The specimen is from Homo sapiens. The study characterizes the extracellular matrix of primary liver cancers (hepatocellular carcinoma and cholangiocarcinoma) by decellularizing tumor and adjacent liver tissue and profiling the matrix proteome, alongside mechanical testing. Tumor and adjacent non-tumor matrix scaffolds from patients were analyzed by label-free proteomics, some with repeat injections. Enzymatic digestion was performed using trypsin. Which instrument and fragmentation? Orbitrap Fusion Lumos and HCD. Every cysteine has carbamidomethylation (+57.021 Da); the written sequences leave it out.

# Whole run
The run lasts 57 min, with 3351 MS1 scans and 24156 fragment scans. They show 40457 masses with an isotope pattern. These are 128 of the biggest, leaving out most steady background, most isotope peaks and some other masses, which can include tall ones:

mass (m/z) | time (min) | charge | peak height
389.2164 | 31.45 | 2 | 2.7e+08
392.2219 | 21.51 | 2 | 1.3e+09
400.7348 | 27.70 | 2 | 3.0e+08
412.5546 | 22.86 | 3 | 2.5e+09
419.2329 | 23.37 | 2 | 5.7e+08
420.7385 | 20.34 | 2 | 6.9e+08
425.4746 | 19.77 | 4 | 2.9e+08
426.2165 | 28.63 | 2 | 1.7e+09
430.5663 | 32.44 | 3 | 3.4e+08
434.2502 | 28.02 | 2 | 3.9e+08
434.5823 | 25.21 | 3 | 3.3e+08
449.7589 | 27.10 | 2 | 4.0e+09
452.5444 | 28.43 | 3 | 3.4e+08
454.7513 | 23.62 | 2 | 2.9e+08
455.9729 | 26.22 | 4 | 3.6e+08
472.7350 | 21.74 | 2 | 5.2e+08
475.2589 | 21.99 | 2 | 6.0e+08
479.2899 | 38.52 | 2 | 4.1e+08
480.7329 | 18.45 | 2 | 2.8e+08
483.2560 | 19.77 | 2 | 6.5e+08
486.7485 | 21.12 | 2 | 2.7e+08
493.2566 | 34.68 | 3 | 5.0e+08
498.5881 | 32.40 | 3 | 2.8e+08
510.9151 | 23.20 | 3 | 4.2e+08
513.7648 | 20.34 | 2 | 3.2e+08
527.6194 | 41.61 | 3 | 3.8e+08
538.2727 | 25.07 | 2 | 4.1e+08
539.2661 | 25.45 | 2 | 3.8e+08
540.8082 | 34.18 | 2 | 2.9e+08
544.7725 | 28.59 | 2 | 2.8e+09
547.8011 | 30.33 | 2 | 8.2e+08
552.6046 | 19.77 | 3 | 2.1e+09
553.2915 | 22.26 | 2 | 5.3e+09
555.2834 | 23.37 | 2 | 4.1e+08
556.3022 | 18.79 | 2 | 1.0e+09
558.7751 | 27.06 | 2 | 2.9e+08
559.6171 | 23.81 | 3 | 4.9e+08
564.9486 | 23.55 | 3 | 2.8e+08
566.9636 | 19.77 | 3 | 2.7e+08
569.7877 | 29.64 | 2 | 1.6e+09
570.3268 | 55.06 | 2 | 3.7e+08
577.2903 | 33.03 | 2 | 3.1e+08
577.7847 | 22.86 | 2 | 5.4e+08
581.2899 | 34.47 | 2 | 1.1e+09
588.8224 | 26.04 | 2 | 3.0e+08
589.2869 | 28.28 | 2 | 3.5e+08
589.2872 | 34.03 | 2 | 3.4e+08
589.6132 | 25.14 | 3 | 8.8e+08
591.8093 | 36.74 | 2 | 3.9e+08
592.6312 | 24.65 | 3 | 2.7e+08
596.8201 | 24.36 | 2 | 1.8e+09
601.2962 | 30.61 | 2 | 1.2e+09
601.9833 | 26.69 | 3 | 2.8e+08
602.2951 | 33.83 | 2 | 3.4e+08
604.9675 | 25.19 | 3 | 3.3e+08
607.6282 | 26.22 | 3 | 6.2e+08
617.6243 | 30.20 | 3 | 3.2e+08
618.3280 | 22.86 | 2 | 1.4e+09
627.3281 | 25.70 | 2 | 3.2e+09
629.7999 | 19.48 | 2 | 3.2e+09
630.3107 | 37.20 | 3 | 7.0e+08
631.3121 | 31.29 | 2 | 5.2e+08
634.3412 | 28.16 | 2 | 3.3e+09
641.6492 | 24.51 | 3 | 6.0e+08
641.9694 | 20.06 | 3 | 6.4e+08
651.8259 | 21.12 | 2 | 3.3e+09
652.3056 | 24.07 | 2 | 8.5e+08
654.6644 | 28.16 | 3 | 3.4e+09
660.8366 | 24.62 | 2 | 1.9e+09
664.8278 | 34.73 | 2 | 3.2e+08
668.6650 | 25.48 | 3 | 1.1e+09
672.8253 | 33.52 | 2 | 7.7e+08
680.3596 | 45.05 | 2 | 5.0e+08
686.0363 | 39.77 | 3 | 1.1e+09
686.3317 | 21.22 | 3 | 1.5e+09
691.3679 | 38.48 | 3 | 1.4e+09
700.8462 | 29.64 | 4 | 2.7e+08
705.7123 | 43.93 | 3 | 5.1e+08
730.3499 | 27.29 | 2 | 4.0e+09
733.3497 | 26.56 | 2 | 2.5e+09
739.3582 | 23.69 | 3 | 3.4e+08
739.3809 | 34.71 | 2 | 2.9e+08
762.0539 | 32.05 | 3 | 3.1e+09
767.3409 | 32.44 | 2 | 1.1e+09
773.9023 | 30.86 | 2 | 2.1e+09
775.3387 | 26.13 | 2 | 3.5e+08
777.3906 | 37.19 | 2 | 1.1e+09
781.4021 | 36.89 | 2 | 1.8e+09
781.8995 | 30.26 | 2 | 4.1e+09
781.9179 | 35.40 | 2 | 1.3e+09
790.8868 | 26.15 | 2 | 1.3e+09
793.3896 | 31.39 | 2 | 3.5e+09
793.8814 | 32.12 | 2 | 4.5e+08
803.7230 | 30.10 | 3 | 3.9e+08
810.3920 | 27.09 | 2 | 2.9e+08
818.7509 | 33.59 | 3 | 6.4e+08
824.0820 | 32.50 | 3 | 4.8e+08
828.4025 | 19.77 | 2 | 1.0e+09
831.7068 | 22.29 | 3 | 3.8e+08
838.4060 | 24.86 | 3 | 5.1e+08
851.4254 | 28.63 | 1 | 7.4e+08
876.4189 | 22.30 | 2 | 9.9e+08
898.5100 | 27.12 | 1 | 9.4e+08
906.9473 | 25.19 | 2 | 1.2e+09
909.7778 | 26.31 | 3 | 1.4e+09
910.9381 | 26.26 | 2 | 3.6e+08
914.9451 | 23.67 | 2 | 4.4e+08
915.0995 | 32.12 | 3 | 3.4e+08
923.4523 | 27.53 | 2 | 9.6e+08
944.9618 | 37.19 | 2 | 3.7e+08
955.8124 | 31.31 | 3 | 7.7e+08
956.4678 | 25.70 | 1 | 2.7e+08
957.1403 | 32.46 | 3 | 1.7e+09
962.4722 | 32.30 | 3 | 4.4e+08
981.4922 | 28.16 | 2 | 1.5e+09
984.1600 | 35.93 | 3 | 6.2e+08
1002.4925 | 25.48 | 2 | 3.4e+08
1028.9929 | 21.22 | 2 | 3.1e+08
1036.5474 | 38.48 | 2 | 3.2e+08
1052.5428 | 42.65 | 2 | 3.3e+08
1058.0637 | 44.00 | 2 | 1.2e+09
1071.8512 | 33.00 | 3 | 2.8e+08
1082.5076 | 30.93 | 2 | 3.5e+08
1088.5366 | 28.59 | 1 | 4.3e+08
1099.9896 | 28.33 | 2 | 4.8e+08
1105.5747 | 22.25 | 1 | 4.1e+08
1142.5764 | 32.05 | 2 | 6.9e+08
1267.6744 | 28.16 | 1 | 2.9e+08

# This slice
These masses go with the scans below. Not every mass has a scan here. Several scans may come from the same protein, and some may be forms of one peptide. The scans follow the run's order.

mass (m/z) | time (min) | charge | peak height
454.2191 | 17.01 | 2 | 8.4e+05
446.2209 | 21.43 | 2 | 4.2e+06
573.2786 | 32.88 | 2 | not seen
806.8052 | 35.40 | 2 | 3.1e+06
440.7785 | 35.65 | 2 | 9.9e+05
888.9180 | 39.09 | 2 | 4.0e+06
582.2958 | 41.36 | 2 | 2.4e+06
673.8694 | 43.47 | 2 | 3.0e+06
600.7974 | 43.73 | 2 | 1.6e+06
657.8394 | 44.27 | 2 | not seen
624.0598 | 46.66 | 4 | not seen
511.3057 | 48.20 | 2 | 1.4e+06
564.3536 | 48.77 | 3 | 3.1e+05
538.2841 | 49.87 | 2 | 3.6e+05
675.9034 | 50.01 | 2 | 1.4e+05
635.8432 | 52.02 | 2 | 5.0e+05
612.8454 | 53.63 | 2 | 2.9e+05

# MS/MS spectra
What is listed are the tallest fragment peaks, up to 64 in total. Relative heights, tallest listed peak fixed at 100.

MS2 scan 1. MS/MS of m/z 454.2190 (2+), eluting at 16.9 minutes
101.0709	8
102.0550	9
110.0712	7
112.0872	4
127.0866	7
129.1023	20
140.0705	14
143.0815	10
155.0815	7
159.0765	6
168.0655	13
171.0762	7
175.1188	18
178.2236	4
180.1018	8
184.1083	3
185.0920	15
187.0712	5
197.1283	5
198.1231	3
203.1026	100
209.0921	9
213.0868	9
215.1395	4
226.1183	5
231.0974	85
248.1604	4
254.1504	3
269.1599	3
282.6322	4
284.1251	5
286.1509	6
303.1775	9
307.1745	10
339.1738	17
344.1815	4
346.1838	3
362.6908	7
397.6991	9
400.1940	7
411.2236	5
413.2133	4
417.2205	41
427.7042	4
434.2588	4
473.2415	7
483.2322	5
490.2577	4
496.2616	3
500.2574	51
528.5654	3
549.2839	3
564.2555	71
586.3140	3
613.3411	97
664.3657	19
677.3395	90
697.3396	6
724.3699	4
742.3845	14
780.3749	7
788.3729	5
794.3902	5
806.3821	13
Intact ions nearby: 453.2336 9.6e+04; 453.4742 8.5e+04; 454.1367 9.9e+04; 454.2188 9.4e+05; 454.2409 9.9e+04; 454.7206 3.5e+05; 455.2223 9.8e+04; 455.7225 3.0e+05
First choice: TEIM[+15.9949]NQR [high]
Peak assignments: 101.0709 (Imm-Q) | 102.0550 (Imm-E) | 112.0872 (Imm-R-NH3) | 175.1188 (y1) | 203.1026 (a2) | 213.0868 (b2-H2O) | 231.0974 (b2) | 282.6322 (y4^2+) | 286.1509 (y2-NH3) | 303.1775 (y2) | 307.1745 (y5-CH4SO^2+) | 339.1738 (y5^2+) | 344.1815 (b3) | 400.1940 (y3-NH3) | 417.2205 (y3) | 500.2574 (y4-CH4SO) | 564.2555 (y4) | 613.3411 (y5-CH4SO) | 677.3395 (y5) | 742.3845 (y6-CH4SO) | 788.3729 (y6-H2O) | 806.3821 (y6)

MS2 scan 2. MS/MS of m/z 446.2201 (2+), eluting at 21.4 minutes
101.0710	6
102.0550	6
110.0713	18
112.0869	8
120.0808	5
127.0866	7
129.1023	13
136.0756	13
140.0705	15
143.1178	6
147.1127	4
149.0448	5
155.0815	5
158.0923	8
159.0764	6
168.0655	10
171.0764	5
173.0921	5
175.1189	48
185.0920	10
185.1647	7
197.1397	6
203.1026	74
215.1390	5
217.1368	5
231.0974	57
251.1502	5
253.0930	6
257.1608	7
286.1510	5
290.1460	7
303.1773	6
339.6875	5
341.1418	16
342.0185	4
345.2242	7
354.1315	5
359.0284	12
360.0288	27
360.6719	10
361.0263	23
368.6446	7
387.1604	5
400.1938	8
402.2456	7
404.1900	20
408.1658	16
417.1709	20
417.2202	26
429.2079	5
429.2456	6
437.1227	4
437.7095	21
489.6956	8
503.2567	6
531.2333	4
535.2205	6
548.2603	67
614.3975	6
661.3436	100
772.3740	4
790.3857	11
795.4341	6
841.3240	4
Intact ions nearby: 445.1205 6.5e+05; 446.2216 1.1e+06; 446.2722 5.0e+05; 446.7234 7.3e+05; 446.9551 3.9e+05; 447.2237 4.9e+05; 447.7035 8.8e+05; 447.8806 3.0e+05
Compared with scan 1, the neutral mass is about 16.00 Da lighter. The peaks in common include that scan's b2, y1, y2 and y3. Shifted by that mass: scan 1's y4 to 548.2603, y5 to 661.3436, y6 to 790.3857.
First choice: TEIMNQR [high]
Peak assignments: 101.0710 (Imm-Q) | 102.0550 (Imm-E) | 112.0869 (Imm-R-NH3) | 158.0923 (y1-NH3) | 175.1189 (y1) | 203.1026 (a2) | 231.0974 (b2) | 286.1510 (y2-NH3) | 303.1773 (y2) | 400.1938 (y3-NH3) | 417.2202 (y3) | 437.7095 (prec-NH3^2+) | 531.2333 (y4-NH3) | 548.2603 (y4) | 661.3436 (y5) | 772.3740 (y6-H2O) | 790.3857 (y6)

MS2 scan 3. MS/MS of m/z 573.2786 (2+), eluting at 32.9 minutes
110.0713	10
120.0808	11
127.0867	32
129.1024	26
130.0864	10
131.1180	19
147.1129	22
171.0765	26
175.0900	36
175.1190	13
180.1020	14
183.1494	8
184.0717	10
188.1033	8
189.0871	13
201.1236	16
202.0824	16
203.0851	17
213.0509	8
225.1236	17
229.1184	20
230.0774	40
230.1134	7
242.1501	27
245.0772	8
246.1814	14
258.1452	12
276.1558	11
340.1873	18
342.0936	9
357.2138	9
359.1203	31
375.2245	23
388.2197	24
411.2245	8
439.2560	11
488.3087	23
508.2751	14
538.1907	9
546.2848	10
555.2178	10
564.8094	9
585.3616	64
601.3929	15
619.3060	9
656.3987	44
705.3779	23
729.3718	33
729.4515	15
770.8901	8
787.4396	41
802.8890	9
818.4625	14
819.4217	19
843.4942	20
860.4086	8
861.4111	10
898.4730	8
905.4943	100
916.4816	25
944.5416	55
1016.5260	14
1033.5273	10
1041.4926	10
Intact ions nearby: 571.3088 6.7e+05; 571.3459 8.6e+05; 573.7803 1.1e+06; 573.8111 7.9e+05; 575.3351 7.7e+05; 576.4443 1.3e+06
First choice: NDEMAPIEVK [high]
Peak assignments: 129.1024 (y1-H2O) | 130.0864 (y1-NH3) | 147.1129 (y1) | 202.0824 (a2) | 213.0509 (b2-NH3) | 230.0774 (b2) | 246.1814 (y2) | 340.1873 (internal PIE) | 342.0936 (b3-NH3) | 357.2138 (y3-H2O) | 359.1203 (b3) | 375.2245 (y3) | 411.2245 (internal APIE) | 439.2560 (internal PIEV) | 488.3087 (y4) | 585.3616 (y5) | 656.3987 (y6) | 787.4396 (y7) | 898.4730 (y8-H2O) | 916.4816 (y8)

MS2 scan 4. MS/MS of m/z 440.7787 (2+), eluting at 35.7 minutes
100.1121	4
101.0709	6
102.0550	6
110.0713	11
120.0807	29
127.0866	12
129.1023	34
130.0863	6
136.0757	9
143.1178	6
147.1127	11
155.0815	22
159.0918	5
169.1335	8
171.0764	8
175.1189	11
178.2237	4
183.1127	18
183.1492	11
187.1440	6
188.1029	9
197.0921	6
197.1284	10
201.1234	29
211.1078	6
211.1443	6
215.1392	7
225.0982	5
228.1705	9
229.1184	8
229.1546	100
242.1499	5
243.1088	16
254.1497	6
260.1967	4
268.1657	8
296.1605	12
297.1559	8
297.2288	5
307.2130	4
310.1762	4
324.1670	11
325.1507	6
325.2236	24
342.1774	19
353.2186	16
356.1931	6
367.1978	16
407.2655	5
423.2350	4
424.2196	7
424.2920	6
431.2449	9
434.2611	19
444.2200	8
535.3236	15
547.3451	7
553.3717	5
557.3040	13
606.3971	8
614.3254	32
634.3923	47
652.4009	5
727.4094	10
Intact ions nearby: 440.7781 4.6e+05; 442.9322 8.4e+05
First choice: EVVKPVPI [low]
Peak assignments: 102.0550 (a1) | 201.1234 (a2) | 211.1078 (b2-H2O) | 211.1443 (y2-H2O) | 229.1184 (b2) | 229.1546 (y2) | 268.1657 (b5-H2O^2+) | 310.1762 (b3-H2O) | 325.2236 (internal VKP) | 407.2655 (y4-H2O) | 424.2920 (internal VVKP) | 535.3236 (b5-H2O) | 553.3717 (y5) | 634.3923 (b6-H2O) | 652.4009 (b6)

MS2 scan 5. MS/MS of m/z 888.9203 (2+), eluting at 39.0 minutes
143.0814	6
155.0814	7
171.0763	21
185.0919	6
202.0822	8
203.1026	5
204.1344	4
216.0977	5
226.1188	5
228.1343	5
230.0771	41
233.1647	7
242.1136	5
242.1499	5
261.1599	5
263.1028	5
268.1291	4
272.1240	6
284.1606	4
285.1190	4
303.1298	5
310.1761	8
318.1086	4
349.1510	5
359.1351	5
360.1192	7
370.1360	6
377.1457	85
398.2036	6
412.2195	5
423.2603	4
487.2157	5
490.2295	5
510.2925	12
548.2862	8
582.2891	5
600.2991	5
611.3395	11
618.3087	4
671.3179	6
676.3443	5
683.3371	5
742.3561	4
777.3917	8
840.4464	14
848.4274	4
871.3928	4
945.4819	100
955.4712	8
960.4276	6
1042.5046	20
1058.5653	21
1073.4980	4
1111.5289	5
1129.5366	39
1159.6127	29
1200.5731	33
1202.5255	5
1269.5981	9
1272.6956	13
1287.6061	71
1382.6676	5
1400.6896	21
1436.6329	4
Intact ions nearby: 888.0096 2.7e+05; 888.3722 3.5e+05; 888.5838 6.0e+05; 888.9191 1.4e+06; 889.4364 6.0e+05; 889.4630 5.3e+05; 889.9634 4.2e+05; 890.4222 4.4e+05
First choice: NDFLSASSDTQTSLYK [high]
Peak assignments: 202.0822 (a2) | 230.0771 (b2) | 233.1647 (internal FL-CO) | 261.1599 (internal FL) | 263.1028 (internal DF) | 310.1761 (y2) | 349.1510 (a3) | 359.1351 (b3-H2O) | 360.1192 (b3-NH3) | 377.1457 (b3) | 423.2603 (y3) | 490.2295 (b4) | 510.2925 (y4) | 611.3395 (y5) | 840.4464 (y7) | 955.4712 (y8) | 1042.5046 (y9) | 1111.5289 (y10-H2O) | 1129.5366 (y10) | 1200.5731 (y11) | 1269.5981 (y12-H2O) | 1287.6061 (y12) | 1382.6676 (y13-H2O) | 1400.6896 (y13)

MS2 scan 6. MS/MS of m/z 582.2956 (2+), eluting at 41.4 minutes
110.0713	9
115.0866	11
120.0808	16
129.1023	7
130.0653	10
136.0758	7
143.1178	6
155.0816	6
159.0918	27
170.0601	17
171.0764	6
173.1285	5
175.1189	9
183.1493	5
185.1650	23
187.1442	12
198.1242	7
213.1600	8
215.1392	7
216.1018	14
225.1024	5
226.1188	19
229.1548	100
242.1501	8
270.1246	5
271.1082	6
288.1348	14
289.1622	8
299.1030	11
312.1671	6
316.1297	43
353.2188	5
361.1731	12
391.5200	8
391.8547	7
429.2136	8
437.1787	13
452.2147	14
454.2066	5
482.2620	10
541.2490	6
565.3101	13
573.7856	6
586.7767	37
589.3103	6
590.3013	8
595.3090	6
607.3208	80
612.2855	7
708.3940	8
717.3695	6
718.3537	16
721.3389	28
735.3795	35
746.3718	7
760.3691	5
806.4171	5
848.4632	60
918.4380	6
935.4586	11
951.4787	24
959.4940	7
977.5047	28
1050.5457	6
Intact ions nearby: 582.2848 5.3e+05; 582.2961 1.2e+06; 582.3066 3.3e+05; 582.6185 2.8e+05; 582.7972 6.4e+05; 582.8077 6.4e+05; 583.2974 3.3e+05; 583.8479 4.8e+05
First choice: WEIQPSTFR [high]
Peak assignments: 120.0808 (Imm-F) | 159.0918 (Imm-W) | 175.1189 (y1) | 288.1348 (a2) | 316.1297 (b2) | 429.2136 (b3) | 573.7856 (prec-NH3^2+) | 589.3103 (y5-H2O) | 607.3208 (y5) | 717.3695 (y6-H2O) | 718.3537 (y6-NH3) | 735.3795 (y6) | 848.4632 (y7) | 959.4940 (y8-H2O) | 977.5047 (y8)

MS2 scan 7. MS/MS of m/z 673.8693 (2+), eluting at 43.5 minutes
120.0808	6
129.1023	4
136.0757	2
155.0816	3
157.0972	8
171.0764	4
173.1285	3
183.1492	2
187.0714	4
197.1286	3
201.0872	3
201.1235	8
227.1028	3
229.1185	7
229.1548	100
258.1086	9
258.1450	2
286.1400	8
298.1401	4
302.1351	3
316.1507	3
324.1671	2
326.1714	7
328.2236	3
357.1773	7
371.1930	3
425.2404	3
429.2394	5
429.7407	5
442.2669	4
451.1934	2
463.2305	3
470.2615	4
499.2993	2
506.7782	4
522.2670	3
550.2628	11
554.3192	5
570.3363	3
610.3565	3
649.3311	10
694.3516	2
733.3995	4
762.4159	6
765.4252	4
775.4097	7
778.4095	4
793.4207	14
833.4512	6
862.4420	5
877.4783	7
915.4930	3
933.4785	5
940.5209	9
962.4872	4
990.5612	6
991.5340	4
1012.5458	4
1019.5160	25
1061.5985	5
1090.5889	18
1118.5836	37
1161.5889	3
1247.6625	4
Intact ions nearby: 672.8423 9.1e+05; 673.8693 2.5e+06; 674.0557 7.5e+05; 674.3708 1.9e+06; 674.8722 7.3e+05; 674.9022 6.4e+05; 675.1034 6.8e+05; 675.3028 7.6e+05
First choice: VGEALVSHPEVPL [high]
Peak assignments: 129.1023 (a2) | 157.0972 (b2) | 187.0714 (internal GE) | 197.1286 (internal VP) | 201.0872 (internal EA) | 201.1235 (internal EV-CO) | 227.1028 (internal PE) | 229.1185 (internal EV) | 229.1548 (y2) | 258.1086 (internal GEA) | 258.1450 (a3) | 286.1400 (b3) | 324.1671 (internal VSH) | 326.1714 (internal PEV) | 328.2236 (y3) | 357.1773 (b4) | 371.1930 (internal GEAL) | 442.2669 (a5) | 451.1934 (internal SHPE) | 463.2305 (internal HPEV) | 470.2615 (b5) | 554.3192 (y5) | 765.4252 (a8) | 775.4097 (b8-H2O) | 778.4095 (y7) | 793.4207 (b8) | 877.4783 (y8) | 990.5612 (y9) | 1019.5160 (b10) | 1061.5985 (y10) | 1090.5889 (a11) | 1118.5836 (b11) | 1247.6625 (y12)

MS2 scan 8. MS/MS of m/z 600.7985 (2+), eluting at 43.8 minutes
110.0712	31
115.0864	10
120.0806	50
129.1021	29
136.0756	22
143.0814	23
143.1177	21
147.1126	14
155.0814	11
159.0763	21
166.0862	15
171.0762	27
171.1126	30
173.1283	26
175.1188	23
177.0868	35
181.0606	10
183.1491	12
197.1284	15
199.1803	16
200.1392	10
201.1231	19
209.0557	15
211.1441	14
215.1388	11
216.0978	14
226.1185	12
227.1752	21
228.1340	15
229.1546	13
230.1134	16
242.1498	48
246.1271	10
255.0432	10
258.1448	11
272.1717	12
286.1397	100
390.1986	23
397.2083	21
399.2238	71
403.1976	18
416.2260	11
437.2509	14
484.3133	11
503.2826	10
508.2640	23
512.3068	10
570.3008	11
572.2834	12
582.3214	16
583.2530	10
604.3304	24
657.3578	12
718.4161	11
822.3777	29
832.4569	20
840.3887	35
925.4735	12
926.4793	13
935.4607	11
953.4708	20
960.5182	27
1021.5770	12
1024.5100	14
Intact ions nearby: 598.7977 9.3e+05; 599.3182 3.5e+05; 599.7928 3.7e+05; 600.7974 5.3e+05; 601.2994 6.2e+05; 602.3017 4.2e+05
First choice: IGAFSYGSGLAAS [medium]
Peak assignments: 120.0806 (Imm-F) | 136.0756 (Imm-Y) | 143.1177 (a2) | 159.0763 (y2-H2O) | 171.1126 (b2) | 177.0868 (y2) | 230.1134 (y3-H2O) | 242.1498 (b3) | 258.1448 (internal SGL) | 822.3777 (b9-H2O) | 840.3887 (b9) | 925.4735 (a10) | 926.4793 (a10 13C) | 935.4607 (b10-H2O) | 953.4708 (b10) | 1024.5100 (b11)

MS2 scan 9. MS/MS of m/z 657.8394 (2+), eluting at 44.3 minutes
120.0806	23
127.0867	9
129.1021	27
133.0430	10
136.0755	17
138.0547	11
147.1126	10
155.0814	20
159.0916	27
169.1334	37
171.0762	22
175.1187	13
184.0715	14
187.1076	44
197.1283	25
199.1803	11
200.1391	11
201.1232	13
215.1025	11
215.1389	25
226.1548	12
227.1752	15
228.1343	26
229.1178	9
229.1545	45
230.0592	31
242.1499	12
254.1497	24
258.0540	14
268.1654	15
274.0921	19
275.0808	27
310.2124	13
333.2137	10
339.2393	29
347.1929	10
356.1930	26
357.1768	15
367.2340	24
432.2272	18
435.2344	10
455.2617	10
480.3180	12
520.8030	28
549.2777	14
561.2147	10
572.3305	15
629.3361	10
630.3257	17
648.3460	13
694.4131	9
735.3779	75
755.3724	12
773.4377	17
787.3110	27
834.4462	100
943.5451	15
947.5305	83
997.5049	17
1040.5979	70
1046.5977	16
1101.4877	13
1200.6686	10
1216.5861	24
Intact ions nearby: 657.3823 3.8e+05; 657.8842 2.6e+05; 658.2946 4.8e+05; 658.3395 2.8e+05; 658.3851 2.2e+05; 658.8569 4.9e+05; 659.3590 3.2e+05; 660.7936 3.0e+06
First choice: CNPGLAELIAEK [medium]
Peak assignments: 129.1021 (y1-H2O) | 133.0430 (a1) | 147.1126 (y1) | 258.0540 (b2-NH3) | 275.0808 (b2) | 347.1929 (y3) | 520.8030 (y10^2+) | 773.4377 (y7) | 943.5451 (y9) | 1040.5979 (y10)

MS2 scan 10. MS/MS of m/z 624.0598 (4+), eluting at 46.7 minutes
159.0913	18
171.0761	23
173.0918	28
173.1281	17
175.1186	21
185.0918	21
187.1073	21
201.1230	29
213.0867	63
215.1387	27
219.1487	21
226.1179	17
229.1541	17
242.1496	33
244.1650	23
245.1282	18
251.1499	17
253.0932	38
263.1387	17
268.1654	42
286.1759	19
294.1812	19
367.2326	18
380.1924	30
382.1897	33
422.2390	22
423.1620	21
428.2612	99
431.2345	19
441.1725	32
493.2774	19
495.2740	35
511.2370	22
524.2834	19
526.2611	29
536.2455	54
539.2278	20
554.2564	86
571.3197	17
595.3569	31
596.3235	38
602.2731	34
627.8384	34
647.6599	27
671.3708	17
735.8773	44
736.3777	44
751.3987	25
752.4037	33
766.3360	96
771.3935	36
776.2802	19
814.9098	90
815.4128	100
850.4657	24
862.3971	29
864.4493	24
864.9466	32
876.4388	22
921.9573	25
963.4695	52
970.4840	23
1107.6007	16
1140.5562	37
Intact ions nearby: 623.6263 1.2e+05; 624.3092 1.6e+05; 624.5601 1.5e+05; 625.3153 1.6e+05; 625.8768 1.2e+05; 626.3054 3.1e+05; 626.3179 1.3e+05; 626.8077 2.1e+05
First choice: HDTSLPDVSATDFEKVDLTQFK [high]
Peak assignments: 253.0932 (b2) | 294.1812 (y2) | 422.2390 (y3) | 423.1620 (b4-H2O) | 441.1725 (b4) | 526.2611 (a5) | 536.2455 (b5-H2O) | 554.2564 (b5) | 627.8384 (y10^2+) | 735.8773 (y12^2+) | 736.3777 (y12^2+ 13C) | 751.3987 (y6) | 766.3360 (b7) | 771.3935 (y13^2+) | 814.9098 (y14^2+) | 815.4128 (y14^2+ 13C) | 850.4657 (y7) | 864.4493 (y15^2+) | 864.9466 (y15^2+ 13C) | 921.9573 (y16^2+) | 970.4840 (y17^2+) | 1107.6007 (y9)

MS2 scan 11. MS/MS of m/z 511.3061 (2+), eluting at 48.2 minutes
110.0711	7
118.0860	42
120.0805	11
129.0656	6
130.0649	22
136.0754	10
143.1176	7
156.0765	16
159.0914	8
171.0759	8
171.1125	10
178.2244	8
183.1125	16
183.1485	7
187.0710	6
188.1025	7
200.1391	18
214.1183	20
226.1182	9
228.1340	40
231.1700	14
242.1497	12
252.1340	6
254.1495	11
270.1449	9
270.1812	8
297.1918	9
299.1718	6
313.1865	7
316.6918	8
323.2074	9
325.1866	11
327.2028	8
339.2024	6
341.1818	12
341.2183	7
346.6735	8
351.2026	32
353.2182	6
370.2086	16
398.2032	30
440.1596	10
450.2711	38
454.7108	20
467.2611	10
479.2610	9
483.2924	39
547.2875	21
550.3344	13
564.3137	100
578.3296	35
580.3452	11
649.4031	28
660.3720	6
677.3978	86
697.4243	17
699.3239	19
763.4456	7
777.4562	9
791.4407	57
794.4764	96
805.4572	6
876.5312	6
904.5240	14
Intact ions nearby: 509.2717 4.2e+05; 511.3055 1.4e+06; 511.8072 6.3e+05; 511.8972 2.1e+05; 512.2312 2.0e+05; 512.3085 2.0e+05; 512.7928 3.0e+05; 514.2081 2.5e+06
First choice: AGVPPGVVNIV [high]
Peak assignments: 118.0860 (y1) | 129.0656 (b2) | 200.1391 (a3) | 228.1340 (b3) | 231.1700 (y2) | 252.1340 (internal PPG) | 254.1495 (internal GVP) | 297.1918 (a4) | 313.1865 (internal VVN) | 325.1866 (b4) | 327.2028 (y3-H2O) | 351.2026 (internal GVPP) | 353.2182 (internal PGVV) | 370.2086 (internal GVVN) | 450.2711 (internal PPGVV) | 467.2611 (internal PGVVN) | 479.2610 (b6) | 550.3344 (a7) | 564.3137 (internal PPGVVN) | 578.3296 (b7) | 580.3452 (internal PGVVNI) | 649.4031 (a8) | 677.3978 (b8) | 697.4243 (y7) | 763.4456 (a9) | 777.4562 (y8-NH3) | 791.4407 (b9) | 794.4764 (y8) | 876.5312 (a10) | 904.5240 (b10)

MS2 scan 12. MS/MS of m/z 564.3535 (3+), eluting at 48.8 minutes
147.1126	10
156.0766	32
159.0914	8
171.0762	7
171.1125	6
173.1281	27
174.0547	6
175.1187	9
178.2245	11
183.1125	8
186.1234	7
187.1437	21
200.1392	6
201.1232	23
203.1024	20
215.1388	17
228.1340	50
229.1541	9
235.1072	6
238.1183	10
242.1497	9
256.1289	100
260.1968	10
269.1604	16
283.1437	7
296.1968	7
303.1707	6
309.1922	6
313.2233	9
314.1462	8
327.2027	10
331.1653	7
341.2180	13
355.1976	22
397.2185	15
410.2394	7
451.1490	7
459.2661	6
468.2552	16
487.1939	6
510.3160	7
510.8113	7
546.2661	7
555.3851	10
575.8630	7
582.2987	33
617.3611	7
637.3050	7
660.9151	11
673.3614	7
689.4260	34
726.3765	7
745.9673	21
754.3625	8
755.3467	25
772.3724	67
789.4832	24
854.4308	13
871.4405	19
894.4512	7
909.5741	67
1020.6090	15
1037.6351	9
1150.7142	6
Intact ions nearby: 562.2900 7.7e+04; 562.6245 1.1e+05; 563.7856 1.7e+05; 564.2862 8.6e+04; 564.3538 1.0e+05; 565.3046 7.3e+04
First choice: LSLGGLLQPEKPVVLK [high]
Peak assignments: 147.1126 (y1) | 173.1281 (a2) | 183.1125 (b2-H2O) | 201.1232 (b2) | 228.1340 (internal LGG) | 260.1968 (y2) | 296.1968 (b3-H2O) | 341.2180 (internal LGGL) | 355.1976 (internal PEK) | 410.2394 (b5-H2O) | 510.3160 (y9-H2O^2+) | 510.8113 (y9-NH3^2+) | 555.3851 (y5) | 575.8630 (y10^2+) | 617.3611 (b12^2+) | 660.9151 (y12^2+) | 689.4260 (y13^2+) | 745.9673 (y14^2+) | 789.4832 (y15^2+) | 909.5741 (y8) | 1020.6090 (y9-NH3) | 1037.6351 (y9) | 1150.7142 (y10)

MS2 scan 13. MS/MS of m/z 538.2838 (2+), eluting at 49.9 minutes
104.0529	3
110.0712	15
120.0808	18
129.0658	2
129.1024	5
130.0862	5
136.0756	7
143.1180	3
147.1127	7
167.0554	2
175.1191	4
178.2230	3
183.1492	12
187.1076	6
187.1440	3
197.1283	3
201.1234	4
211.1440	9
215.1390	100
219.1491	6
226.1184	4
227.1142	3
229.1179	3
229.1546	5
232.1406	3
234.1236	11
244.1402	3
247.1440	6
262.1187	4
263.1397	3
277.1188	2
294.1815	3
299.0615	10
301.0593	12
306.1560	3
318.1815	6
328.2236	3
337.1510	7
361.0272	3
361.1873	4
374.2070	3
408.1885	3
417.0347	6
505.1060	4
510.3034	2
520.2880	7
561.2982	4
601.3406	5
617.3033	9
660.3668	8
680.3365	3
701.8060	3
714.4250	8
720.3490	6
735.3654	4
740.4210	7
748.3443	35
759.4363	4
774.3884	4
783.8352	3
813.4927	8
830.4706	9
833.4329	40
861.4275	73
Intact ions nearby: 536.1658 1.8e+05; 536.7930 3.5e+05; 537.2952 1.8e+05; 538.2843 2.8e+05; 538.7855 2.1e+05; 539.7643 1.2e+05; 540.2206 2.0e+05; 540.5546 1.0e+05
First choice: SRPEFMLPV [high]
Peak assignments: 104.0529 (Imm-M) | 120.0808 (Imm-F) | 183.1492 (internal LP-CO) | 197.1283 (y2-H2O) | 211.1440 (internal LP) | 215.1390 (y2) | 227.1142 (b2-NH3) | 244.1402 (b2) | 277.1188 (internal EF) | 328.2236 (y3) | 617.3033 (b5) | 720.3490 (a6) | 748.3443 (b6) | 833.4329 (a7) | 861.4275 (b7)

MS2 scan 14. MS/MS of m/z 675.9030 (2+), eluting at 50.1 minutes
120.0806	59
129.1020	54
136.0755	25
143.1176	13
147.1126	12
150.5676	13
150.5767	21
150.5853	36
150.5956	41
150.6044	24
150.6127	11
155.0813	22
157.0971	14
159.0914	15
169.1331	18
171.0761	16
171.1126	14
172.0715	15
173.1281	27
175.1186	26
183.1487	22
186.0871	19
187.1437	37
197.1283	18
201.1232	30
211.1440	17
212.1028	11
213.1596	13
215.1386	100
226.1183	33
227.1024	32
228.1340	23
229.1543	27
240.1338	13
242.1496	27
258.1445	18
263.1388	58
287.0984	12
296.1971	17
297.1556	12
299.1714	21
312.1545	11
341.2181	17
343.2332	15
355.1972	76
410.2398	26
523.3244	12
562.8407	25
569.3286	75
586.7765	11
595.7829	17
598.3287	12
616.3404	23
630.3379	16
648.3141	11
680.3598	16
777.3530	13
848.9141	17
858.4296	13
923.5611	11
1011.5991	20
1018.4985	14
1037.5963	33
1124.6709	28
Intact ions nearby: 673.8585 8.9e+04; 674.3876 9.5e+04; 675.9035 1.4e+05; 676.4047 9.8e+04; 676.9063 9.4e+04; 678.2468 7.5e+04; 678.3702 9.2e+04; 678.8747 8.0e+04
Against scan 12, the neutral mass is about 340.25 Da lighter. Shared peaks include that scan's b2. Moved by the same mass: scan 12's y5 to 215.1386 (y2 here), y8 to 569.3286 (y5 here).
First choice: LSLGGLLQPEKPV [high]
Peak assignments: 173.1281 (a2) | 197.1283 (y2-H2O) | 201.1232 (b2) | 215.1386 (y2) | 228.1340 (internal LGG) | 240.1338 (internal SLG-H2O) | 258.1445 (internal SLG) | 296.1971 (b3-H2O) | 341.2181 (internal LGGL) | 343.2332 (y3) | 355.1972 (internal PEK) | 410.2398 (b5-H2O) | 523.3244 (b6-H2O) | 569.3286 (y5) | 680.3598 (y6-NH3) | 923.5611 (y8) | 1037.5963 (y10)

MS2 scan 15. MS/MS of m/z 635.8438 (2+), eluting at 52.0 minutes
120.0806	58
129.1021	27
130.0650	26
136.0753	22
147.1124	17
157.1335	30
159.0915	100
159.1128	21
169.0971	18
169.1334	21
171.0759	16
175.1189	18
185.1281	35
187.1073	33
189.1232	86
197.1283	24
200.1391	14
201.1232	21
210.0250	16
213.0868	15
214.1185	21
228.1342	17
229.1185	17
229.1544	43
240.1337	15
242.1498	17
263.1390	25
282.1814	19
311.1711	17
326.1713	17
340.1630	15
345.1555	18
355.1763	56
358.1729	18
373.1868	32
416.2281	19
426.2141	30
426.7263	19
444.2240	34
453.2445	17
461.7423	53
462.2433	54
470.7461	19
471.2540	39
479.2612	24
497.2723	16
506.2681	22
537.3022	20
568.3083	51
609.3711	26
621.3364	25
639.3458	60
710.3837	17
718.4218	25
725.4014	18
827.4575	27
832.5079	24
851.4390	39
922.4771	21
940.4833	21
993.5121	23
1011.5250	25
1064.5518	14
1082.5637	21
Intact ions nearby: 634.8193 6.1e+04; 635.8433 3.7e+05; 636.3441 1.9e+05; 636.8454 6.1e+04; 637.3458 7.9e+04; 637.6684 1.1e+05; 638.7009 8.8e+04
First choice: VSWAPALGSAAALG [high]
Peak assignments: 159.0915 (Imm-W) | 159.1128 (a2) | 169.0971 (b2-H2O) | 187.1073 (b2) | 189.1232 (y2) | 214.1185 (internal AAA) | 240.1337 (internal APA) | 242.1498 (y3-H2O) | 282.1814 (internal PAL) | 345.1555 (internal SWA) | 355.1763 (b3-H2O) | 373.1868 (b3) | 416.2281 (a4) | 426.2141 (b4-H2O) | 444.2240 (b4) | 471.2540 (y6-H2O) | 497.2723 (internal PALGSA) | 725.4014 (b7) | 827.4575 (y10) | 851.4390 (b9-H2O) | 922.4771 (b10-H2O) | 940.4833 (b10) | 993.5121 (b11-H2O) | 1011.5250 (b11) | 1064.5518 (b12-H2O) | 1082.5637 (b12)

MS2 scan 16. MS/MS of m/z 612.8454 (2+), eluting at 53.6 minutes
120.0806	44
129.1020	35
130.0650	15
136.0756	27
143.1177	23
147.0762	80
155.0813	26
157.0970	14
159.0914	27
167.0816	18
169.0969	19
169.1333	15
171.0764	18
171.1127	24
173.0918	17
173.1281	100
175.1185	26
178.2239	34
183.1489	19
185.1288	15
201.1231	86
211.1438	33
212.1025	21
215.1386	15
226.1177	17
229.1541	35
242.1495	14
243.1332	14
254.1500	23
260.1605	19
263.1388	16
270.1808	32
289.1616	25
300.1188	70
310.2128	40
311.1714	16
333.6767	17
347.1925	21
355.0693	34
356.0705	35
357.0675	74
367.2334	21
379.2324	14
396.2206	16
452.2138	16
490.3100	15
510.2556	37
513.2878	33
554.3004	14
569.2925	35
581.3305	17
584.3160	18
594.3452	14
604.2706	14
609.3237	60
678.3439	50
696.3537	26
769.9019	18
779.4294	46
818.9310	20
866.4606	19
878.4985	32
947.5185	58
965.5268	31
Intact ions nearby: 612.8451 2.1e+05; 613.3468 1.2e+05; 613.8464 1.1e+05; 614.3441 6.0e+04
First choice: VGIPSDPLVSIGA [high]
Peak assignments: 129.1020 (a2) | 147.0762 (y2) | 157.0970 (b2) | 242.1495 (y3-H2O) | 260.1605 (y3) | 270.1808 (b3) | 300.1188 (internal PSD) | 310.2128 (internal PLV) | 347.1925 (y4) | 367.2334 (b4) | 510.2556 (internal PSDPL) | 569.2925 (b6) | 609.3237 (internal PSDPLV) | 779.4294 (b8) | 878.4985 (b9) | 947.5185 (b10-H2O) | 965.5268 (b10)

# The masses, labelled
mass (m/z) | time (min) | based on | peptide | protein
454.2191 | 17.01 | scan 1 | TEIM[+15.9949]NQR | HMGCS2
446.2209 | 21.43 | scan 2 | TEIMNQR | HMGCS2
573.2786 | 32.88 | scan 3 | NDEMAPIEVK | ACAA2
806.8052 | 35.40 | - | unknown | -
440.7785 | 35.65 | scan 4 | EVVKPVPI (only a guess) | PDLIM5, if the peptide is right
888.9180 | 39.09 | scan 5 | NDFLSASSDTQTSLYK | HMGCS2
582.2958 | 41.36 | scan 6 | WEIQPSTFR | DCN
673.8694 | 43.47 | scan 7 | VGEALVSHPEVPL | ALDH8A1
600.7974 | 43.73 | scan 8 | IGAFSYGSGLAAS (uncertain) | HMGCS2, if the peptide is right
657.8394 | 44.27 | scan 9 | CNPGLAELIAEK (uncertain) | PYGL, if the peptide is right
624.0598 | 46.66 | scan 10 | HDTSLPDVSATDFEKVDLTQFK | KHK
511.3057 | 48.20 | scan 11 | AGVPPGVVNIV | ALDH8A1
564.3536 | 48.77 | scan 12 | LSLGGLLQPEKPVVLK | CYP3A4
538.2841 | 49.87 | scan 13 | SRPEFMLPV | PYGL
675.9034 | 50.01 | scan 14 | LSLGGLLQPEKPV | CYP3A4
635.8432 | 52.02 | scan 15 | VSWAPALGSAAALG | VWA1
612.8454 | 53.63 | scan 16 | VGIPSDPLVSIGA | ALDH8A1

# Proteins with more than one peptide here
- Scans 1, 2 and 5: 2 peptides of Hydroxymethylglutaryl-CoA synthase, mitochondrial (HMGCS2, P54868). These scans cover residues 318-333 and 461-467 of its 508 residues. Scan 8 may belong here too.
- Scans 7, 11 and 16: 3 peptides of 2-aminomuconic semialdehyde dehydrogenase (ALDH8A1, Q9H2A2). These scans cover residues 197-207, 214-226 and 316-328 of its 487 residues.
- Scans 12 and 14: 2 peptides of Cytochrome P450 3A4 (CYP3A4, P08684). These scans cover residues 477-492 of its 503 residues.